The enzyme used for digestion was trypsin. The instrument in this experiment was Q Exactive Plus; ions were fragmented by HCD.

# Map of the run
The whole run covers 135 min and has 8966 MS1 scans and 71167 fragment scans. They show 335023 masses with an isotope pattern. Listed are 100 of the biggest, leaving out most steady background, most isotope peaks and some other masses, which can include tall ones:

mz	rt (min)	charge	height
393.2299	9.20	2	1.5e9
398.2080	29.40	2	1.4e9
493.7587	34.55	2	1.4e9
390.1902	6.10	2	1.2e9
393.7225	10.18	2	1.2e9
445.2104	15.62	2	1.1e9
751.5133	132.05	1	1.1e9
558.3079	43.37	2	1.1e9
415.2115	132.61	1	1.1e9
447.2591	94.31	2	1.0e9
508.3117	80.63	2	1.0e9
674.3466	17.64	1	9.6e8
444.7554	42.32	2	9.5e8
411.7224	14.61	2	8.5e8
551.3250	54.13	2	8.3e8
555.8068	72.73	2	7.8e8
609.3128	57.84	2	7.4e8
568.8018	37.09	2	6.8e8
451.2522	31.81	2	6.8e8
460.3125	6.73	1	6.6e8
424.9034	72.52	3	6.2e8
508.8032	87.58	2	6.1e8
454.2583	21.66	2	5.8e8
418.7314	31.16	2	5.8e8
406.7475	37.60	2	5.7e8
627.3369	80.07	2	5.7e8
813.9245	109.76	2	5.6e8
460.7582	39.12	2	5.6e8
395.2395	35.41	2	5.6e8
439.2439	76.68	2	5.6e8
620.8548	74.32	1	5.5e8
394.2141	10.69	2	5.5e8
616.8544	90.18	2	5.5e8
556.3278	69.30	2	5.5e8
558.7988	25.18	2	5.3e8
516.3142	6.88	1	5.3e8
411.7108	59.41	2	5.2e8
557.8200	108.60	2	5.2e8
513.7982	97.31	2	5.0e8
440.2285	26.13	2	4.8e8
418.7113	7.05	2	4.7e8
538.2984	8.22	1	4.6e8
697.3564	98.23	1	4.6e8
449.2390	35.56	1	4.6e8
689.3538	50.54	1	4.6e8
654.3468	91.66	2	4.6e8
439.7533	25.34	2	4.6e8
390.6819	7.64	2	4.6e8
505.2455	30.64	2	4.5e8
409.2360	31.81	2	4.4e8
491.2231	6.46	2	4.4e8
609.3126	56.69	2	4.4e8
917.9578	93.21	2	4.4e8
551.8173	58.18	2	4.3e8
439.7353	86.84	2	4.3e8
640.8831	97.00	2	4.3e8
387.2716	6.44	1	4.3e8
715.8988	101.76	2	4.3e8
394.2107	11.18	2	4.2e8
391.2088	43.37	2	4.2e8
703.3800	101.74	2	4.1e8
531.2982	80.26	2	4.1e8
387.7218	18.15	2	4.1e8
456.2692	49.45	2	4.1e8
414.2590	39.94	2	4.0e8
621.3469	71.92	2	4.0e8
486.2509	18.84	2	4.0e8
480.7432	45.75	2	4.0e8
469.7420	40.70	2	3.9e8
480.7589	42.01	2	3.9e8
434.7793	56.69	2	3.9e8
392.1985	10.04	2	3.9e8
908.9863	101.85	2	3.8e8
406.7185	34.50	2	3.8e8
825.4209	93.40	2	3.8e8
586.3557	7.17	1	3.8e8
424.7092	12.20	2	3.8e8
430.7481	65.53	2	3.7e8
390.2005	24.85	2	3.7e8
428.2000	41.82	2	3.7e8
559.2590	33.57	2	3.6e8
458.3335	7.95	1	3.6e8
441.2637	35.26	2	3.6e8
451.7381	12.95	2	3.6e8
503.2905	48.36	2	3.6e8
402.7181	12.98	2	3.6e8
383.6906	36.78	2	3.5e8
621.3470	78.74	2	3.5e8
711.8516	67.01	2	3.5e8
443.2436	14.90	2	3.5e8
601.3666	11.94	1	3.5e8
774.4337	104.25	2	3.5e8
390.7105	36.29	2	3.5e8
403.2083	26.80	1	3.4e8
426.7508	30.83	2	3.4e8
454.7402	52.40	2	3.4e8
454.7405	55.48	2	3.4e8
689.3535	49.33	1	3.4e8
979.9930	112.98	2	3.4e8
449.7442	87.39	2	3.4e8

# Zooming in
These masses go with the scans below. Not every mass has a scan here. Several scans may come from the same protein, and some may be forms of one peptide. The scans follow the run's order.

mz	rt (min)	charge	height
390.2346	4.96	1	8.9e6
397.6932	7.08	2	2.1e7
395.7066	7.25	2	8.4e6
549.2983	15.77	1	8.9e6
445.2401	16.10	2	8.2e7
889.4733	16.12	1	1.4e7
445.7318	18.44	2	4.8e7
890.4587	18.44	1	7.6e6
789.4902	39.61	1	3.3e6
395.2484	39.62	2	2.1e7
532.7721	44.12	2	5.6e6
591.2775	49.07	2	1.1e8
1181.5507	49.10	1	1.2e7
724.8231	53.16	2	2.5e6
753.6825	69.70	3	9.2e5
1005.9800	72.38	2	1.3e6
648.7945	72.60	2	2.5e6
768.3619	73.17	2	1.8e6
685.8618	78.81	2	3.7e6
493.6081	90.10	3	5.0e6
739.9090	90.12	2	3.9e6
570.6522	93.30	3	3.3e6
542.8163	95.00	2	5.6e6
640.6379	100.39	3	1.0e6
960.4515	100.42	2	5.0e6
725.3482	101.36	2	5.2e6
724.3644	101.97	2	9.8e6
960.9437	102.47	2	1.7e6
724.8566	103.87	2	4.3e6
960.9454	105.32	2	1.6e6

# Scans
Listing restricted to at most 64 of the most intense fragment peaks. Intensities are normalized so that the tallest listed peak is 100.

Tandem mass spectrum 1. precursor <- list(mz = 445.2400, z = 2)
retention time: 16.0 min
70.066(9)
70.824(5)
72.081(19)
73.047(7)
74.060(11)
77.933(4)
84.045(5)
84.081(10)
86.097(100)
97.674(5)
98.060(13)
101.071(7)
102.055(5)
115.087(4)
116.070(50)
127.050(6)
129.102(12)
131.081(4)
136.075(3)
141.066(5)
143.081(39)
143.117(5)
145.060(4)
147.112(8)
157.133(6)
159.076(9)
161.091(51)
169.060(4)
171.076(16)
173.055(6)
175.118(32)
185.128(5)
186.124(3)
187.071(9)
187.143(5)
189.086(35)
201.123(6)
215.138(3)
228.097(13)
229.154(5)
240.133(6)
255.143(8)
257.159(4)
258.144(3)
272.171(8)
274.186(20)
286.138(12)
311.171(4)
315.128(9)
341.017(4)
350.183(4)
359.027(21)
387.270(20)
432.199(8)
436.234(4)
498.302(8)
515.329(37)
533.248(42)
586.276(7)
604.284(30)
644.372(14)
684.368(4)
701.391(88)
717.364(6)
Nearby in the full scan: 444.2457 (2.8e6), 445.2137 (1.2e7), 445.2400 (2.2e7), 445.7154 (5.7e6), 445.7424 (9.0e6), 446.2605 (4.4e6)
Fragment matches:
86.097 immonium L/I
701.391 y6
161.091 a2
515.329 y4
189.086 b2
175.118 y1
387.270 y3
274.186 y2
72.081 immonium V
171.076 b2-H2O
644.372 y5
228.097 b3-H2O
74.060 immonium T
315.128 int(GEQ)
159.076 int(TG)
187.071 int(GE)
498.302 y4-NH3
101.071 immonium Q
141.066 int(TG-H2O)
84.045 immonium E-H2O
102.055 immonium E
436.234 precursor-H2O^2
257.159 y2-NH3
131.081 int(TG-CO)
684.368 y6-NH3
169.060 int(GE-H2O)
Proposed sequence: STGEQIVR - firm, 99%

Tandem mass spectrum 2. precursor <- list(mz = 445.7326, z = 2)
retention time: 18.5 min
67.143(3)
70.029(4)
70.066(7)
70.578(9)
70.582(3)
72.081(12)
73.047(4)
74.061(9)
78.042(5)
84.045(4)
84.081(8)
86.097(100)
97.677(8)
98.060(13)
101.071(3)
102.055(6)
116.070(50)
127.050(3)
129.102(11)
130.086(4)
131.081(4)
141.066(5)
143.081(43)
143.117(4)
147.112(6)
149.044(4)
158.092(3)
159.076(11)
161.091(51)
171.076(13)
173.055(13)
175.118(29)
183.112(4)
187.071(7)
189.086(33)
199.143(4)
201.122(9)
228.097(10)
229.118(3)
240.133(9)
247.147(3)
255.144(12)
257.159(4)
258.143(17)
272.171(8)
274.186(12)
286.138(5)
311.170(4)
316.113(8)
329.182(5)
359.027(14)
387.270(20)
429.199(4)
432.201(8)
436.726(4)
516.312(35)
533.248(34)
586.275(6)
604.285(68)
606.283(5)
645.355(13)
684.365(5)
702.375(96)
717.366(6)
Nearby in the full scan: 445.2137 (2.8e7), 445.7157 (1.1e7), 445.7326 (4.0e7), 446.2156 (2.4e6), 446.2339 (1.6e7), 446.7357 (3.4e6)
Compared with scan 1, the neutral mass is about 0.99 Da heavier. The peaks in common include that scan's b2, y1, y2 and y3. Moved by the same mass: that scan's y4 to 516.312, y5 to 645.355, y6 to 702.375.
Fragment matches:
86.097 immonium L/I
702.375 y6
161.091 a2
516.312 y4
189.086 b2
175.118 y1
387.270 y3
171.076 b2-H2O
645.355 y5
72.081 immonium V
274.186 y2
159.076 int(TG)
228.097 b3-H2O
74.061 immonium T
316.113 int(GEQ(+0.98))
187.071 int(GE)
102.055 immonium E
141.066 int(TG-H2O)
684.365 y6-H2O
436.726 precursor-H2O^2
257.159 y2-NH3
84.045 immonium E-H2O
131.081 int(TG-CO)
429.199 int(GEQ(+0.98)I)
158.092 y1-NH3
Proposed sequence: STGEQ(+0.98)IVR - firm, 99%

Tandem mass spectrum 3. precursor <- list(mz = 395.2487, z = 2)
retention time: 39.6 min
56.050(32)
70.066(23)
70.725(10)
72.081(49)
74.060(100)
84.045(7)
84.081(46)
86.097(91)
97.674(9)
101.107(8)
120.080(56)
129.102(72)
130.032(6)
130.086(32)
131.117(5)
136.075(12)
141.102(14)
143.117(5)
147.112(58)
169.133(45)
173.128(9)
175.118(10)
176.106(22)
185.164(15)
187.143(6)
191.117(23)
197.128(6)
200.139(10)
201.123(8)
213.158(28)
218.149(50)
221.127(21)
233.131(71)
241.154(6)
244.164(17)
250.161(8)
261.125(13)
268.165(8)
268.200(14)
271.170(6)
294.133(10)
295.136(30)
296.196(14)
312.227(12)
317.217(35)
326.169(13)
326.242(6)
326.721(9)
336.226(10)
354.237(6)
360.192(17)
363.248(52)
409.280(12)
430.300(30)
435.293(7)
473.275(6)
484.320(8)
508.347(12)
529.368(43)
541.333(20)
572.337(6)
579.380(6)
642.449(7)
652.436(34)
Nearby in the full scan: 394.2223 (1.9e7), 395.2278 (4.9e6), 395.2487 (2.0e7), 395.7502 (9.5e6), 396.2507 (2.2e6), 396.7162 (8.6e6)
Fragment matches:
86.097 immonium L/I
129.102 y1-H2O
233.131 a2
147.112 y1
363.248 precursor-CH4SO^2
218.149 y2
72.081 immonium V
84.081 immonium K-NH3
529.368 y5
317.217 y3
130.086 y1-NH3
430.300 y4
360.192 b3
296.196 b3-CH4SO
261.125 b2
508.347 b5-CH4SO
409.280 b4-CH4SO
312.227 int(VIV)
200.139 y2-H2O
201.123 y2-NH3
101.107 immonium K
642.449 y6
197.128 b2-CH4SO
326.242 int(IVI)
579.380 b6-CH4SO
473.275 b4
Proposed sequence: M(+15.99)IVIVAK - firm, 99%

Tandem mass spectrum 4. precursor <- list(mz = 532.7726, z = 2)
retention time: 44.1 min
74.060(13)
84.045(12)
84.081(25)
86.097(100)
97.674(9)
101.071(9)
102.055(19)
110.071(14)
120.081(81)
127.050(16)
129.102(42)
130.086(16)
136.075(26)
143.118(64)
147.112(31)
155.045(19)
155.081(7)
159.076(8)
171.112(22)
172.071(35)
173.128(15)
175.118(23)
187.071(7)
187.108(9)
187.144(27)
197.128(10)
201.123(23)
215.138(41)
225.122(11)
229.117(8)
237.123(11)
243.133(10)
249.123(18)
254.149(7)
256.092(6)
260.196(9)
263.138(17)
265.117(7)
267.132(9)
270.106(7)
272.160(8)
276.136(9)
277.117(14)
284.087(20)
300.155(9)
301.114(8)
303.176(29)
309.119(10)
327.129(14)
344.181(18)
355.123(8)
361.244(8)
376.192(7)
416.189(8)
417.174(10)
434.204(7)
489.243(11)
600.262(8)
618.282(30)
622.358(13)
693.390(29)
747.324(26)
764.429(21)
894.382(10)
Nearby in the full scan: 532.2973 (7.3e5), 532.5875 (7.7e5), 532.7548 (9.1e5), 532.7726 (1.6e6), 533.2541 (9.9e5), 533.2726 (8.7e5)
Fragment matches:
86.097 immonium L/I
120.081 immonium F
129.102 y1-H2O
172.071 b2
147.112 y1
693.390 y6
84.081 immonium K-NH3
764.429 y7
284.087 b3-NH3
102.055 immonium E
155.045 b2-NH3
130.086 y1-NH3
74.060 immonium T
622.358 y5
84.045 immonium E-H2O
260.196 y2
301.114 b3
355.123 b4-NH3
361.244 y3
434.204 int(ANFT)
Proposed sequence: GNEAANFTIK - firm, 99%

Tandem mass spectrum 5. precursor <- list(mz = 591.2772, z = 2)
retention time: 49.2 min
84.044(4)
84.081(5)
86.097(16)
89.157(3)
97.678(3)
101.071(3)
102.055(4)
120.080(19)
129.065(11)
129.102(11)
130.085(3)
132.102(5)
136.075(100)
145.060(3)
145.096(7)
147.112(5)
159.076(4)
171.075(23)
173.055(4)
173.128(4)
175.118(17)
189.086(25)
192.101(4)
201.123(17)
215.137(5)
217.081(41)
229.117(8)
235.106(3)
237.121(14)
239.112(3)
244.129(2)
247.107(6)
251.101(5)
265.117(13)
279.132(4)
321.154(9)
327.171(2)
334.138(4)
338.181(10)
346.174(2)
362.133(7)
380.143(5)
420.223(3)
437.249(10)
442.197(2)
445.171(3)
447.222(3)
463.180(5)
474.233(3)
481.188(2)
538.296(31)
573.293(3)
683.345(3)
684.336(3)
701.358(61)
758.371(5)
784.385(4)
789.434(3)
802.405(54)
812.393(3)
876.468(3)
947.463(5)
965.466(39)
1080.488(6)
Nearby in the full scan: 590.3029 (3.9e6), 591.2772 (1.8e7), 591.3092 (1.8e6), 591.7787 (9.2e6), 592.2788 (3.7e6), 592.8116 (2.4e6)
Fragment matches:
136.075 immonium Y
701.358 y5
802.405 y6
217.081 b2
965.466 y7
538.296 y4
189.086 a2
201.123 int(TV)
175.118 y1
237.121 int(YT-CO)
265.117 int(YT)
338.181 y2
437.249 y3
321.154 y2-NH3
362.133 b3-H2O
247.107 int(YT-H2O)
1080.488 y8
380.143 b3
947.463 y7-H2O
463.180 b4-H2O
173.128 int(TV-CO)
683.345 y5-H2O
684.336 y5-NH3
420.223 y3-NH3
474.233 y7-H2O^2
481.188 b4
Proposed sequence: TDYTYTVYR - firm, 99%

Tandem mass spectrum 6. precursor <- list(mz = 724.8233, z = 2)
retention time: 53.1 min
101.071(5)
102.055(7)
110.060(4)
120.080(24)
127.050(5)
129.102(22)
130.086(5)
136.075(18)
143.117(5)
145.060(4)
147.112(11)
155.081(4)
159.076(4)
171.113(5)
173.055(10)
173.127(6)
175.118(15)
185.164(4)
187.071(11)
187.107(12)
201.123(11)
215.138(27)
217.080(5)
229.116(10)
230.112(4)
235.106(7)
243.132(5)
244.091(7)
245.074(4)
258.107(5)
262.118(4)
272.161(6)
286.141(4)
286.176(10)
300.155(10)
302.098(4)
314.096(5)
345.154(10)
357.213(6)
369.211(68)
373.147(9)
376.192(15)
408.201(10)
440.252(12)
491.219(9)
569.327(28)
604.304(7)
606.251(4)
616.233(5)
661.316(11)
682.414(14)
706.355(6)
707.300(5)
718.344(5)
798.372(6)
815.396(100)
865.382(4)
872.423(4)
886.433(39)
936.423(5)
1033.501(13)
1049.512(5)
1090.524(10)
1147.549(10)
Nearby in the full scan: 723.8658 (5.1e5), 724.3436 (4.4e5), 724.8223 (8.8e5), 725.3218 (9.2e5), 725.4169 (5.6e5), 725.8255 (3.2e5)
Fragment matches:
815.396 y7
886.433 y8
120.080 immonium F
376.192 y3
175.118 y1
1033.501 y9
1147.549 y11
173.055 b2
1090.524 y10
408.201 y7^2
491.219 y4
102.055 immonium E
604.304 y5
244.091 int(EGG)
798.372 y7-NH3
616.233 b7-H2O
718.344 y6
262.118 int(GGF)
302.098 b3
145.060 a2
Proposed sequence: GDEGGFAPNLDSNR - firm, 99%

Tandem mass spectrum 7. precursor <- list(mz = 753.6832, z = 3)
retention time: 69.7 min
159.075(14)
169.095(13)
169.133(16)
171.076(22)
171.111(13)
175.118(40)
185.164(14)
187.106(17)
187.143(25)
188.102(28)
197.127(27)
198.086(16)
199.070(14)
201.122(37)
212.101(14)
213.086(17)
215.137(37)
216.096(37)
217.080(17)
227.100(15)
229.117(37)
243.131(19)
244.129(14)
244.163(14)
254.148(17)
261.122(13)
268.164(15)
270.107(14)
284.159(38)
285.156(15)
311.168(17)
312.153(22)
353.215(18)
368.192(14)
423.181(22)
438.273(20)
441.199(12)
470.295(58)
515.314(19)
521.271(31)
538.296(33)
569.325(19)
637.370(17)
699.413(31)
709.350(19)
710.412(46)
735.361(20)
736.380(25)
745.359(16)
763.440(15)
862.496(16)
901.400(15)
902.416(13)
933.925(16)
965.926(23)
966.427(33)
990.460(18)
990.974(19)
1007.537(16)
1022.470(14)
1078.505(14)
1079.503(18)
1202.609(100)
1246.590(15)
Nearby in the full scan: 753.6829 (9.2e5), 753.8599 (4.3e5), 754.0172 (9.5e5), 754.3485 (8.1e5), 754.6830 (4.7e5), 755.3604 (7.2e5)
Fragment matches:
1202.609 y10
175.118 y1
216.096 b2
966.427 y16^2 iso1
699.413 y6
188.102 a2
965.926 y16^2
312.153 b3-NH3
311.168 b3-H2O
933.925 y16-CH4SO^2
198.086 b2-H2O
901.400 y15^2
1022.470 y17^2
199.070 b2-NH3
441.199 b4-NH3
Proposed sequence: NTLEDAM(+15.99)EHPENYPNLTVR - good, 90%

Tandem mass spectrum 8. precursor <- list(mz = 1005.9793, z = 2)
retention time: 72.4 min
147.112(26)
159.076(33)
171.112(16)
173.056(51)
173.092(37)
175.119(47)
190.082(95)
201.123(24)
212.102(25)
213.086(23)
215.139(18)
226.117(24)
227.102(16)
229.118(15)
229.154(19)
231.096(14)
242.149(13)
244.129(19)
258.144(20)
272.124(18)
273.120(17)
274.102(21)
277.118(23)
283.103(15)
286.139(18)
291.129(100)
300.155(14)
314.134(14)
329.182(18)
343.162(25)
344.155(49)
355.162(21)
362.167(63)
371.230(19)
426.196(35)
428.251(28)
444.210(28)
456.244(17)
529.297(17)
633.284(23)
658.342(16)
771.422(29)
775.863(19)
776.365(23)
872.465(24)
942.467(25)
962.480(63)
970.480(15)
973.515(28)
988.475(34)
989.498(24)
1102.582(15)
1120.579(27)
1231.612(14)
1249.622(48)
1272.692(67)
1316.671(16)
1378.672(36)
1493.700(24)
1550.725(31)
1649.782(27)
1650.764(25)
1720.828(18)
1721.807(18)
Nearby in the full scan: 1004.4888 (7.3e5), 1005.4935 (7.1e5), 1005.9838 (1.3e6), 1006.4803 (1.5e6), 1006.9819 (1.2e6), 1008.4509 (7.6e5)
Fragment matches:
291.129 y3
190.082 y2
362.167 y4
173.056 y2-NH3
344.155 y4-H2O
1249.622 b11
173.092 int(AT)
1378.672 b12
159.076 int(TG)
1550.725 b14
771.422 b7
428.251 b4
973.515 b9
444.210 y5-NH3
1649.782 b15
1120.579 b10
343.162 int(DGVA)
872.465 b8
1493.700 b13
277.118 int(FE)
633.284 y7
776.365 b14^2 iso1
213.086 int(TE-H2O)
274.102 y3-NH3
258.144 int(KE)
775.863 b14^2
371.230 b3
329.182 int(GVAT)
215.139 int(LT)
272.124 int(DGV)
1720.828 b16
273.120 y3-H2O
171.112 int(GL)
1102.582 b10-H2O
231.096 int(TE)
1231.612 b11-H2O
300.155 int(EGL)
Proposed sequence: IKEGLTETTFEEDGVATGN - firm, 99%

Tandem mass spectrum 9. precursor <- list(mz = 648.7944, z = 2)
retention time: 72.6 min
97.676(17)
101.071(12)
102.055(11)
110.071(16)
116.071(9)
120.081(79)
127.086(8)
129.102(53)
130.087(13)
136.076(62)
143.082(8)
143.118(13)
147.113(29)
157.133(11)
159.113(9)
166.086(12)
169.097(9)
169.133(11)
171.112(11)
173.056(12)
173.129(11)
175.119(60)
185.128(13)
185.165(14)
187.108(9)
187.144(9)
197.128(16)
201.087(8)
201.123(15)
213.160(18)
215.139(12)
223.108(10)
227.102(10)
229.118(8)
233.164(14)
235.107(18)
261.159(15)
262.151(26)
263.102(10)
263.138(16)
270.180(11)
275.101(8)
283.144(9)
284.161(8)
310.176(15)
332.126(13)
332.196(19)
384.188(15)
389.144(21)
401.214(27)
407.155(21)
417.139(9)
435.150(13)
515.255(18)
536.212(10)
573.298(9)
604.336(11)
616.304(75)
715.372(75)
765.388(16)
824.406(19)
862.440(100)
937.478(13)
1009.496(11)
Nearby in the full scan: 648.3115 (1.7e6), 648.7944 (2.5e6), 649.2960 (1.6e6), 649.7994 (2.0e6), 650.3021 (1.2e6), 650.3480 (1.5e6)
Fragment matches:
862.440 y7
120.081 immonium F
715.372 y6
616.304 y5
175.119 y1
401.214 y3
407.155 a4
515.255 y4
384.188 y3-NH3
435.150 b4
173.056 b2
102.055 immonium E
417.139 b4-H2O
Proposed sequence: GDDFFVTNPER - firm, 99%

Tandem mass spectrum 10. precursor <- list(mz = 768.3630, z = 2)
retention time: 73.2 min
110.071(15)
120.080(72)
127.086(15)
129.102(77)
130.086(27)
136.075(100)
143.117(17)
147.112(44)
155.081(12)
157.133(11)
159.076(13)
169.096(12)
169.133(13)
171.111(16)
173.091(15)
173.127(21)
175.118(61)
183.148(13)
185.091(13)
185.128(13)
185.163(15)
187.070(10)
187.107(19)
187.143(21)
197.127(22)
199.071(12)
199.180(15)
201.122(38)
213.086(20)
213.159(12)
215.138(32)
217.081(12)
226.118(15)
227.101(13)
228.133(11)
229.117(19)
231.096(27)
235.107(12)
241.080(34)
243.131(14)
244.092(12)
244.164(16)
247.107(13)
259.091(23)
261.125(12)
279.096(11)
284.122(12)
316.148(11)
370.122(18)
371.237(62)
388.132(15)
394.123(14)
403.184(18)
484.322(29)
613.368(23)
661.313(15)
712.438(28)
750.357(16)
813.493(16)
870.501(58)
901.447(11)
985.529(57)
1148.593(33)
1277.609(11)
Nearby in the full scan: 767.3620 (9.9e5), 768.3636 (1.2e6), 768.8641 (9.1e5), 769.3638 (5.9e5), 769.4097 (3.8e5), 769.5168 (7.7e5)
Fragment matches:
136.075 immonium Y
371.237 y3
175.118 y1
870.501 y8
985.529 y9
241.080 b2-H2O
1148.593 y10
484.322 y4
712.438 y6
231.096 a2
259.091 b2
613.368 y5
370.122 b3-H2O
813.493 y7
388.132 b3
Proposed sequence: EEEYDGTVQ(+0.98)IPVR - firm, 99%

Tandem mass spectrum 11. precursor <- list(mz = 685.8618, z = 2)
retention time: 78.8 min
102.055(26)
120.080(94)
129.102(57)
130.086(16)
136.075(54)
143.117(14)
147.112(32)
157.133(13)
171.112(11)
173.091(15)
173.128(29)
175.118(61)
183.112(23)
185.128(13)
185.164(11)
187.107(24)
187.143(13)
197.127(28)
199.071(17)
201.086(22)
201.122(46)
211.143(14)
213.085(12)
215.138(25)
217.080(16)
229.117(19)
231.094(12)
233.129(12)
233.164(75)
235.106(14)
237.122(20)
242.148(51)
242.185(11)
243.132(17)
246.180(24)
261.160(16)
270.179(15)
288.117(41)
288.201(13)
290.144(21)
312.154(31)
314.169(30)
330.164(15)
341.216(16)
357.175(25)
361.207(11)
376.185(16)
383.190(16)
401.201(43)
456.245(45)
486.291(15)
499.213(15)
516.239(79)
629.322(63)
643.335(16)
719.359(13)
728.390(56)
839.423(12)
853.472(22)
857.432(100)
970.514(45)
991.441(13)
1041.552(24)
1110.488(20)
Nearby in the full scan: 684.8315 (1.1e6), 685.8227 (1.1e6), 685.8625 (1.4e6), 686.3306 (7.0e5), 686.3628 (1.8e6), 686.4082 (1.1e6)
Fragment matches:
857.432 y7
516.239 y4
629.322 y5
175.118 y1
728.390 y6
201.122 b2
970.514 y8
401.201 b4
288.117 int(SEA)
312.154 b3-H2O
314.169 int(EAI)
173.128 a2
102.055 immonium E
1041.552 y9
183.112 b2-H2O
290.144 y2
383.190 b4-H2O
499.213 y4-NH3
330.164 b3
839.423 y7-H2O
Proposed sequence: LSEAIEVLPEN(+0.98)R - firm, 99%

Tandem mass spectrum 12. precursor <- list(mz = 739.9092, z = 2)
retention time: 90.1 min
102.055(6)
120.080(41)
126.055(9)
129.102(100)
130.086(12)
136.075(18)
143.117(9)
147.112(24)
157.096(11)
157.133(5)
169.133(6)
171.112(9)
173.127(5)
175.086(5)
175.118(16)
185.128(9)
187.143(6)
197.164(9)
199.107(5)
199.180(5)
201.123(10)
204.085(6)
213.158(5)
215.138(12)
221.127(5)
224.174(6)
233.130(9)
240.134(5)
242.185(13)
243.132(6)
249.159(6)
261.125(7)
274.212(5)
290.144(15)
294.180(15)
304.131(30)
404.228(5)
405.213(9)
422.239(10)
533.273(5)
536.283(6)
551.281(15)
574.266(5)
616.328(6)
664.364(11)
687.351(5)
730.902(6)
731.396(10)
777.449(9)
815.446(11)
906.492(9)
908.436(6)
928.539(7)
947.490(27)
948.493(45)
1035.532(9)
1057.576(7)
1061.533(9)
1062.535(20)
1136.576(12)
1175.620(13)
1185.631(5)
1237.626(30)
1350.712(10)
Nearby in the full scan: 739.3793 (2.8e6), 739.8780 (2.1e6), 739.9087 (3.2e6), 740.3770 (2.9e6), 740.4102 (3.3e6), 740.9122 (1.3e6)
Fragment matches:
129.102 y1-H2O
120.080 immonium F
1237.626 y10
147.112 y1
551.281 y4
294.180 y2
242.185 b2
130.086 y1-NH3
1136.576 y9
664.364 y5
815.446 b7
1350.712 y11
422.239 y3
731.396 precursor-NH3^2
405.213 y3-NH3
906.492 y7
777.449 y6
1035.532 y8
928.539 b8
1057.576 b9
224.174 b2-H2O
102.055 immonium E
730.902 precursor-H2O^2
533.273 y4-H2O
404.228 y3-H2O
1185.631 b10
Proposed sequence: KLTTEELIEQFK - firm, 99%

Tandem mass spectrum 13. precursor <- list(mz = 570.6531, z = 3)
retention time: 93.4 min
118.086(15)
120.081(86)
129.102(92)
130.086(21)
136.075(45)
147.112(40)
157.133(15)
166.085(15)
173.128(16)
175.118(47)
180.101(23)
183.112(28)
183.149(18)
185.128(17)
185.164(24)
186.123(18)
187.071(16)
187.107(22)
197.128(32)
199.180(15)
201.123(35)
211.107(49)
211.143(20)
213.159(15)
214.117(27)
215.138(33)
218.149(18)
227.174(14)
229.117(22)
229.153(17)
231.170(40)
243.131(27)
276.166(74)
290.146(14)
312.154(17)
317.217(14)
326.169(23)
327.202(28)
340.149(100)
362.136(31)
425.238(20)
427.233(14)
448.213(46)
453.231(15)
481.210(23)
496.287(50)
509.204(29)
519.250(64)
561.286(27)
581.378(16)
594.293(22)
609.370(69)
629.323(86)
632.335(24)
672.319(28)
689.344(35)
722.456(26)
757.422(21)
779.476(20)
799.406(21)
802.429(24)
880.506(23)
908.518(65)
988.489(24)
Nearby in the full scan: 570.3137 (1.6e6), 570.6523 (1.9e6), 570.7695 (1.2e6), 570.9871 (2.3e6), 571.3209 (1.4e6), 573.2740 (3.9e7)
Fragment matches:
129.102 y1-H2O
609.370 b5
908.518 b8
496.287 b4
175.118 b3-H2O^2
147.112 y1
689.344 y6
201.123 y2-NH3
672.319 y6-NH3
561.286 y5
722.456 b6
988.489 y9
802.429 y7
130.086 y1-NH3
779.476 b7
218.149 y2
581.378 a5
317.217 y3
Proposed sequence: LRPEILGEIQDEVAK - firm, 99%

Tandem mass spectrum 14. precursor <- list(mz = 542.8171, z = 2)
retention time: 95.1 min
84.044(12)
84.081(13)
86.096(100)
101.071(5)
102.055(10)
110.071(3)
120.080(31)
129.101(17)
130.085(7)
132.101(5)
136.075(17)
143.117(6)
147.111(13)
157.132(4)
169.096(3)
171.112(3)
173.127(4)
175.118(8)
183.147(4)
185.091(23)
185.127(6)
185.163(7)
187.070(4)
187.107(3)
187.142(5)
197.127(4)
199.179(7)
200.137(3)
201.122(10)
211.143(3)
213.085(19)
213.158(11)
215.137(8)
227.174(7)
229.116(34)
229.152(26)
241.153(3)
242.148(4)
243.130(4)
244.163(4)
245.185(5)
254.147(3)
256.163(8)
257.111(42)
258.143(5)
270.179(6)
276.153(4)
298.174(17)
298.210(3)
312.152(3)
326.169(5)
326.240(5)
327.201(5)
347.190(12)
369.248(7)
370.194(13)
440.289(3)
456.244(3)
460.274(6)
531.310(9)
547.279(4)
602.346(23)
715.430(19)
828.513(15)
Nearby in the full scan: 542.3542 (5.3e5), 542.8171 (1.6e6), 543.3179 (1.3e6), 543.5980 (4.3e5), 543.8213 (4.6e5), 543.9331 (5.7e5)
Fragment matches:
86.096 immonium L/I
257.111 b2
229.116 a2
602.346 y6
715.430 y7
129.101 y1-H2O
828.513 y8
370.194 b3
84.081 immonium K-NH3
147.111 y1
347.190 y3
84.044 immonium E-H2O
102.055 immonium E
531.310 y5
256.163 int(IAA)
215.137 int(EL-CO)
227.174 int(LI)
199.179 int(LI-CO)
369.248 int(LIAA)
130.085 y1-NH3
460.274 y4
185.127 int(IA)
327.201 int(AAIA)
258.143 y2-H2O
157.132 int(IA-CO)
276.153 y2
243.130 int(EL)
298.210 int(LIA)
Proposed sequence: (+26.02)-TELIAAIAEK - fair, 70%; other - speculative, 30%

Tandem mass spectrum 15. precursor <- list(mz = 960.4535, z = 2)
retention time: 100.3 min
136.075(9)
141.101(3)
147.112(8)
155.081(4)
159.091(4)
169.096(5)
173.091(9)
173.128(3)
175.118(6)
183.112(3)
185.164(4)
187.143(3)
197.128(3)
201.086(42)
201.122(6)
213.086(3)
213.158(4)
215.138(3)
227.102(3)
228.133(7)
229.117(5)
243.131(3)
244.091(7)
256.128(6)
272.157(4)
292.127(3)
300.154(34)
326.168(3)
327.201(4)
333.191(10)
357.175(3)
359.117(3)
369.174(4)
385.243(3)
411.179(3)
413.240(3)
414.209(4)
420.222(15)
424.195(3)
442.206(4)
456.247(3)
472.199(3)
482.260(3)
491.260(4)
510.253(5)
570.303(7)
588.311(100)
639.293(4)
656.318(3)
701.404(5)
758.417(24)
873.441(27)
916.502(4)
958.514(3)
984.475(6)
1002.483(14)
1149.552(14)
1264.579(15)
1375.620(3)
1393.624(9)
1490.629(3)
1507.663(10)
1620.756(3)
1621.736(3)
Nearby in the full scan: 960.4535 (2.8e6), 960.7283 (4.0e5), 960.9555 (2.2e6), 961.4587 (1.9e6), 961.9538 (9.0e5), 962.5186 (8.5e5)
Fragment matches:
588.311 y5
201.086 b2
300.154 b3
873.441 y8
758.417 y7
1264.579 y11
420.222 y3
1149.552 y10
1002.483 y9
1507.663 y13
333.191 y2
173.091 a2
1393.624 y12
147.112 y1
244.091 int(NE)
228.133 int(LN)
570.303 y5-H2O
201.122 int(EV-CO)
256.128 int(PAS)
984.475 y9-H2O
510.253 b5-NH3
229.117 int(EV)
169.096 int(PA)
213.158 int(VL)
639.293 b6-NH3
159.091 immonium W
185.164 int(VL-CO)
491.260 y4
442.206 int(PASW)
272.157 a3
327.201 int(VLN)
1620.756 y14
656.318 b6
357.175 int(LNE)
413.240 b4
472.199 int(LNED)
359.117 int(NED)
141.101 int(PA-CO)
1375.620 y12-H2O
1490.629 y13-NH3
456.247 int(EVLN)
385.243 a4
Proposed sequence: AEVLNEDFEN(+0.98)GIPASWK - firm, 99%

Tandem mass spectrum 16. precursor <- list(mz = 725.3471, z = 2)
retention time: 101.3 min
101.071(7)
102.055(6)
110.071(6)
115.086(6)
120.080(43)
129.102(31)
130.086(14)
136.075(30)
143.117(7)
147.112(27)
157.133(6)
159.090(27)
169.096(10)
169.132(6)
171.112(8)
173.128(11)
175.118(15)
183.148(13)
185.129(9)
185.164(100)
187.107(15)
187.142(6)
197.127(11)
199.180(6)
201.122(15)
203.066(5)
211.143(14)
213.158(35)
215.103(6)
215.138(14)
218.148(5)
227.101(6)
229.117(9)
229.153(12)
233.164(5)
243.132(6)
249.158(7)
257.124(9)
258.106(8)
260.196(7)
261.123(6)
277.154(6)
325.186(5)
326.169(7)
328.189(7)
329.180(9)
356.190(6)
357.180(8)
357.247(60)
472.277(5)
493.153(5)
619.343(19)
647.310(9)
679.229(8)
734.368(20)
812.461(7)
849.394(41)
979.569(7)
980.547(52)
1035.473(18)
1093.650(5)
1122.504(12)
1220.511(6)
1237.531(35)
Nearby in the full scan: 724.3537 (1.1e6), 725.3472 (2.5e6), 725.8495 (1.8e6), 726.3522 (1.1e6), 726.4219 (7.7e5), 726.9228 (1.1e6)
Fragment matches:
185.164 a2
357.247 y3
120.080 immonium F
849.394 y7
213.158 b2
1237.531 y10
129.102 y1-H2O
159.090 immonium W
147.112 y1
734.368 y6
619.343 y5
1035.473 y8
187.107 int(VN(+0.98)-CO)
211.143 int(PL)
130.086 y1-NH3
183.148 int(PL-CO)
1122.504 y9
328.189 b3
326.169 int(DPL)
260.196 y2
1220.511 y10-NH3
215.103 int(VN(+0.98))
493.153 int(N(+0.98)DFD)
203.066 int(N(+0.98)S)
472.277 y4
Proposed sequence: IVN(+0.98)SWN(+0.98)DFDPLK - firm, 99%

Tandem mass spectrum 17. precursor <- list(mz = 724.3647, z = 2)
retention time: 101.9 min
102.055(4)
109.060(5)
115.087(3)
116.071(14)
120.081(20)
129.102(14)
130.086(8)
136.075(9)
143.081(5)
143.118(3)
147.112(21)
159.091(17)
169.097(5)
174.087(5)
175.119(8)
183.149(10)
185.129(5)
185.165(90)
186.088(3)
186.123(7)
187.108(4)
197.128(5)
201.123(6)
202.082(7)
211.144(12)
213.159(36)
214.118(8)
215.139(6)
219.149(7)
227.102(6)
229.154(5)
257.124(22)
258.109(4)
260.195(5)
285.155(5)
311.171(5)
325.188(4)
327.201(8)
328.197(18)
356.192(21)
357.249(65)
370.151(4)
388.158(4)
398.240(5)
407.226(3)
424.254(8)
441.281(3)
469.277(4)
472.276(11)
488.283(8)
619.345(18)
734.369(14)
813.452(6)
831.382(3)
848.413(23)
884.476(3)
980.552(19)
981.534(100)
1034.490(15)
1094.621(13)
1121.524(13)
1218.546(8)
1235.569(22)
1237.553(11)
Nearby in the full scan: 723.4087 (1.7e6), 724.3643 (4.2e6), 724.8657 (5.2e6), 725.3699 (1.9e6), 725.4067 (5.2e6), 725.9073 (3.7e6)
Relative to scan 16, this peptide measures about 1.96 Da lighter. The peaks in common include that scan's b2, y1, y2, y3, y4, y5 and y6. Shifted by that mass: that scan's y10 to 1235.569.
Fragment matches:
185.165 a2
357.249 y3
213.159 b2
848.413 y7
1235.569 y10
147.112 y1
120.081 immonium F
619.345 y5
159.091 immonium W
1034.490 y8
734.369 y6
129.102 y1-H2O
1121.524 y9
211.144 int(PL)
472.276 y4
183.149 int(PL-CO)
327.201 b3
214.118 int(VN)
130.086 y1-NH3
1218.546 y10-NH3
186.123 int(VN-CO)
202.082 int(NS)
174.087 int(NS-CO)
260.195 y2
388.158 int(NSW)
370.151 int(NSW-H2O)
831.382 y7-NH3
Proposed sequence: IVNSWNDFDPLK - firm, 99%

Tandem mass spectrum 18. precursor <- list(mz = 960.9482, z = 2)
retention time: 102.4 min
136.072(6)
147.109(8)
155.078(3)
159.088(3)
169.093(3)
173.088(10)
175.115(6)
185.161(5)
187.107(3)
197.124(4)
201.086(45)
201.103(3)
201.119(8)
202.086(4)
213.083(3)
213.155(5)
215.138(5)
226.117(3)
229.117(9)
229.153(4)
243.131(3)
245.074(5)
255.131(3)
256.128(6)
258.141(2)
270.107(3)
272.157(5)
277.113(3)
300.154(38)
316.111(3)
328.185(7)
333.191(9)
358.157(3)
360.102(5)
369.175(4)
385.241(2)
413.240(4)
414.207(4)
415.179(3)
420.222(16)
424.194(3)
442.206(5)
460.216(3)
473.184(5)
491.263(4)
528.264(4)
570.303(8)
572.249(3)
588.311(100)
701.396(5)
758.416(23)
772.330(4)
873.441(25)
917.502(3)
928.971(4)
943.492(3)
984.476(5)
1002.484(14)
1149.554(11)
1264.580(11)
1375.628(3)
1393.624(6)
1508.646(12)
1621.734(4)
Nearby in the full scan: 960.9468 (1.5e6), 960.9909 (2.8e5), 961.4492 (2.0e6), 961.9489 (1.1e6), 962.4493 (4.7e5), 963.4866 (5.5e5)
Against scan 15, this peptide measures about 0.99 Da heavier. Shared peaks include that scan's y4, y5, y7, y8, y9, y10, y11 and y12. Moved by the same mass: that scan's y13 to 1508.646, y14 to 1621.734.
Fragment matches:
588.311 y5
201.086 b2
300.154 b3
873.441 y8
758.416 y7
420.222 y3
1002.484 y9
1508.646 y13
1149.554 y10
1264.580 y11
333.191 y2
229.117 int(EV)
570.303 y5-H2O
328.185 int(VLN(+0.98))
256.128 int(PAS)
1393.624 y12
360.102 int(N(+0.98)ED)
473.184 int(LN(+0.98)ED)
701.396 y6
245.074 int(N(+0.98)E)
272.157 a3
984.476 y9-H2O
442.206 int(PASW)
1621.734 y14
413.240 b4
772.330 b7
491.263 y4
528.264 b5
358.157 int(LN(+0.98)E)
415.179 int(EN(+0.98)GI)
385.241 a4
Proposed sequence: AEVLN(+0.98)EDFEN(+0.98)GIPASWK - firm, 99%

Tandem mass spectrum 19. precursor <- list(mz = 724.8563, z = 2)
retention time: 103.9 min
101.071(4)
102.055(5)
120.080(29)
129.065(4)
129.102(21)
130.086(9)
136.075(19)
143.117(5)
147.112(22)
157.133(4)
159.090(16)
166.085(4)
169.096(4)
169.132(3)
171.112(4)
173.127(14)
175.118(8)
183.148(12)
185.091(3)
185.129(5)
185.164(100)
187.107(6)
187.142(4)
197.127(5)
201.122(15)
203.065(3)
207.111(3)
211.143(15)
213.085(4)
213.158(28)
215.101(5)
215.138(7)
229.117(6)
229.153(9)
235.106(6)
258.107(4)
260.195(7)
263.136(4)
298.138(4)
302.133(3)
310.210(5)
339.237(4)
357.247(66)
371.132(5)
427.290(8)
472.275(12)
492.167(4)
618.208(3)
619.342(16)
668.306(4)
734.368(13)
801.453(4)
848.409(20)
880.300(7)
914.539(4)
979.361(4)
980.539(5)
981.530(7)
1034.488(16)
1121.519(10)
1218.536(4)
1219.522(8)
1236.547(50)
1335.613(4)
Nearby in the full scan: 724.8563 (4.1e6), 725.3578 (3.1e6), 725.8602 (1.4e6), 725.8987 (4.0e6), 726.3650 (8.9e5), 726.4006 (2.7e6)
Against scan 16, this peptide measures about 0.98 Da lighter. Recurring here: scan 16's b2, y1, y2, y3, y4, y5 and y6. Moved by the same mass: scan 16's y7 to 848.409, y8 to 1034.488, y9 to 1121.519, y10 to 1236.547.
Fragment matches:
185.164 a2
357.247 y3
1236.547 y10
120.080 immonium F
213.158 b2
147.112 y1
129.102 y1-H2O
848.409 y7
159.090 immonium W
1034.488 y8
619.342 y5
211.143 int(PL)
734.368 y6
472.275 y4
183.148 int(PL-CO)
1121.519 y9
130.086 y1-NH3
1219.522 y10-NH3
260.195 y2
187.107 int(VN(+0.98)-CO)
215.101 int(VN(+0.98))
668.306 y11^2
213.085 int(DP)
1335.613 y11
339.237 y3-H2O
1218.536 y10-H2O
492.167 int(NDFD)
203.065 int(N(+0.98)S)
302.133 int(VN(+0.98)S)
185.091 int(DP-CO)
Proposed sequence: IVN(+0.98)SWNDFDPLK - firm, 99%

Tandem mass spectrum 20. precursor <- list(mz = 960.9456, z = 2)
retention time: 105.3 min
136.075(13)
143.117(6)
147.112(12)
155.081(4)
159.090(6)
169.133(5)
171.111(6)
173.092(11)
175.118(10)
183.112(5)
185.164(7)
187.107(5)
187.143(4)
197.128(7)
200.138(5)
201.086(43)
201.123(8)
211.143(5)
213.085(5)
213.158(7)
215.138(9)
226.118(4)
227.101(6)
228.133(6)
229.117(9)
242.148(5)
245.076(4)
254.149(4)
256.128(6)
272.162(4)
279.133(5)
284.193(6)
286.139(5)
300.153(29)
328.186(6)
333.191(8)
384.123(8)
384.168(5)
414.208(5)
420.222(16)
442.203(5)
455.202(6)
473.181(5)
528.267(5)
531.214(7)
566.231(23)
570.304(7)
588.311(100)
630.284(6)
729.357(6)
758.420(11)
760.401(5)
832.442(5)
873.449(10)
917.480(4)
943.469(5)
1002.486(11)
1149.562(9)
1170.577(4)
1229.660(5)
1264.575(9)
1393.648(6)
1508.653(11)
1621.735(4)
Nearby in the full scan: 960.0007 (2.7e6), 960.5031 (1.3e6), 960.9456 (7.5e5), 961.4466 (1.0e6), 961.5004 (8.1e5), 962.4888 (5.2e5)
Same precursor as scan 18, but 3 min later. Shared peaks include scan 18's y5, y7, y8, y9, y10, y11, y13 and y14.
Fragment matches:
588.311 y5
201.086 b2
300.153 b3
420.222 y3
147.112 y1
173.092 a2
1002.486 y9
1508.653 y13
758.420 y7
873.449 y8
229.117 int(EV)
1149.562 y10
1264.575 y11
333.191 y2
201.123 int(EV-CO)
570.304 y5-H2O
185.164 int(VL-CO)
213.158 int(VL)
143.117 int(GI-CO)
256.128 int(PAS)
328.186 int(VLN(+0.98))
159.090 immonium W
171.111 int(GI)
528.267 b5
286.139 int(N(+0.98)GI)
211.143 int(IP)
1621.735 y14
245.076 int(N(+0.98)E)
272.162 a3
Proposed sequence: AEVLN(+0.98)EDFEN(+0.98)GIPASWK - firm, 99%

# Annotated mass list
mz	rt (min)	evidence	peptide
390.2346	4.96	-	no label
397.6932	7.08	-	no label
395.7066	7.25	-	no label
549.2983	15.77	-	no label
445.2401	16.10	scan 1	STGEQIVR
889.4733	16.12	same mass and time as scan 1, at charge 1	STGEQIVR
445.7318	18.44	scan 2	STGEQ(+0.98)IVR
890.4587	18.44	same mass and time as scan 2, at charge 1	STGEQ(+0.98)IVR
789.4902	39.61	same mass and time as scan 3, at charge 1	M(+15.99)IVIVAK
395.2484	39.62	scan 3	M(+15.99)IVIVAK
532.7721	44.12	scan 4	GNEAANFTIK
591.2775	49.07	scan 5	TDYTYTVYR
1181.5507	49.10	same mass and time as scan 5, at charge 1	TDYTYTVYR
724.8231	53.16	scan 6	GDEGGFAPNLDSNR
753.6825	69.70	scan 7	NTLEDAM(+15.99)EHPENYPNLTVR
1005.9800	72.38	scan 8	IKEGLTETTFEEDGVATGN
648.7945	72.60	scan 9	GDDFFVTNPER
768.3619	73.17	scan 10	EEEYDGTVQ(+0.98)IPVR
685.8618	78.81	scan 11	LSEAIEVLPEN(+0.98)R
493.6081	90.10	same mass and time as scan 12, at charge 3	KLTTEELIEQFK
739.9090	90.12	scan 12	KLTTEELIEQFK
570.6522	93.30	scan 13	LRPEILGEIQDEVAK
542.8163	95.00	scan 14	(+26.02)-TELIAAIAEK (uncertain)
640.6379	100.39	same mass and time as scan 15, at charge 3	AEVLNEDFEN(+0.98)GIPASWK
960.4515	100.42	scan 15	AEVLNEDFEN(+0.98)GIPASWK
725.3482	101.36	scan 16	IVN(+0.98)SWN(+0.98)DFDPLK
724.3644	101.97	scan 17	IVNSWNDFDPLK
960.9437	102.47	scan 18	AEVLN(+0.98)EDFEN(+0.98)GIPASWK
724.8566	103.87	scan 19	IVN(+0.98)SWNDFDPLK
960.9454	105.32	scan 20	AEVLN(+0.98)EDFEN(+0.98)GIPASWK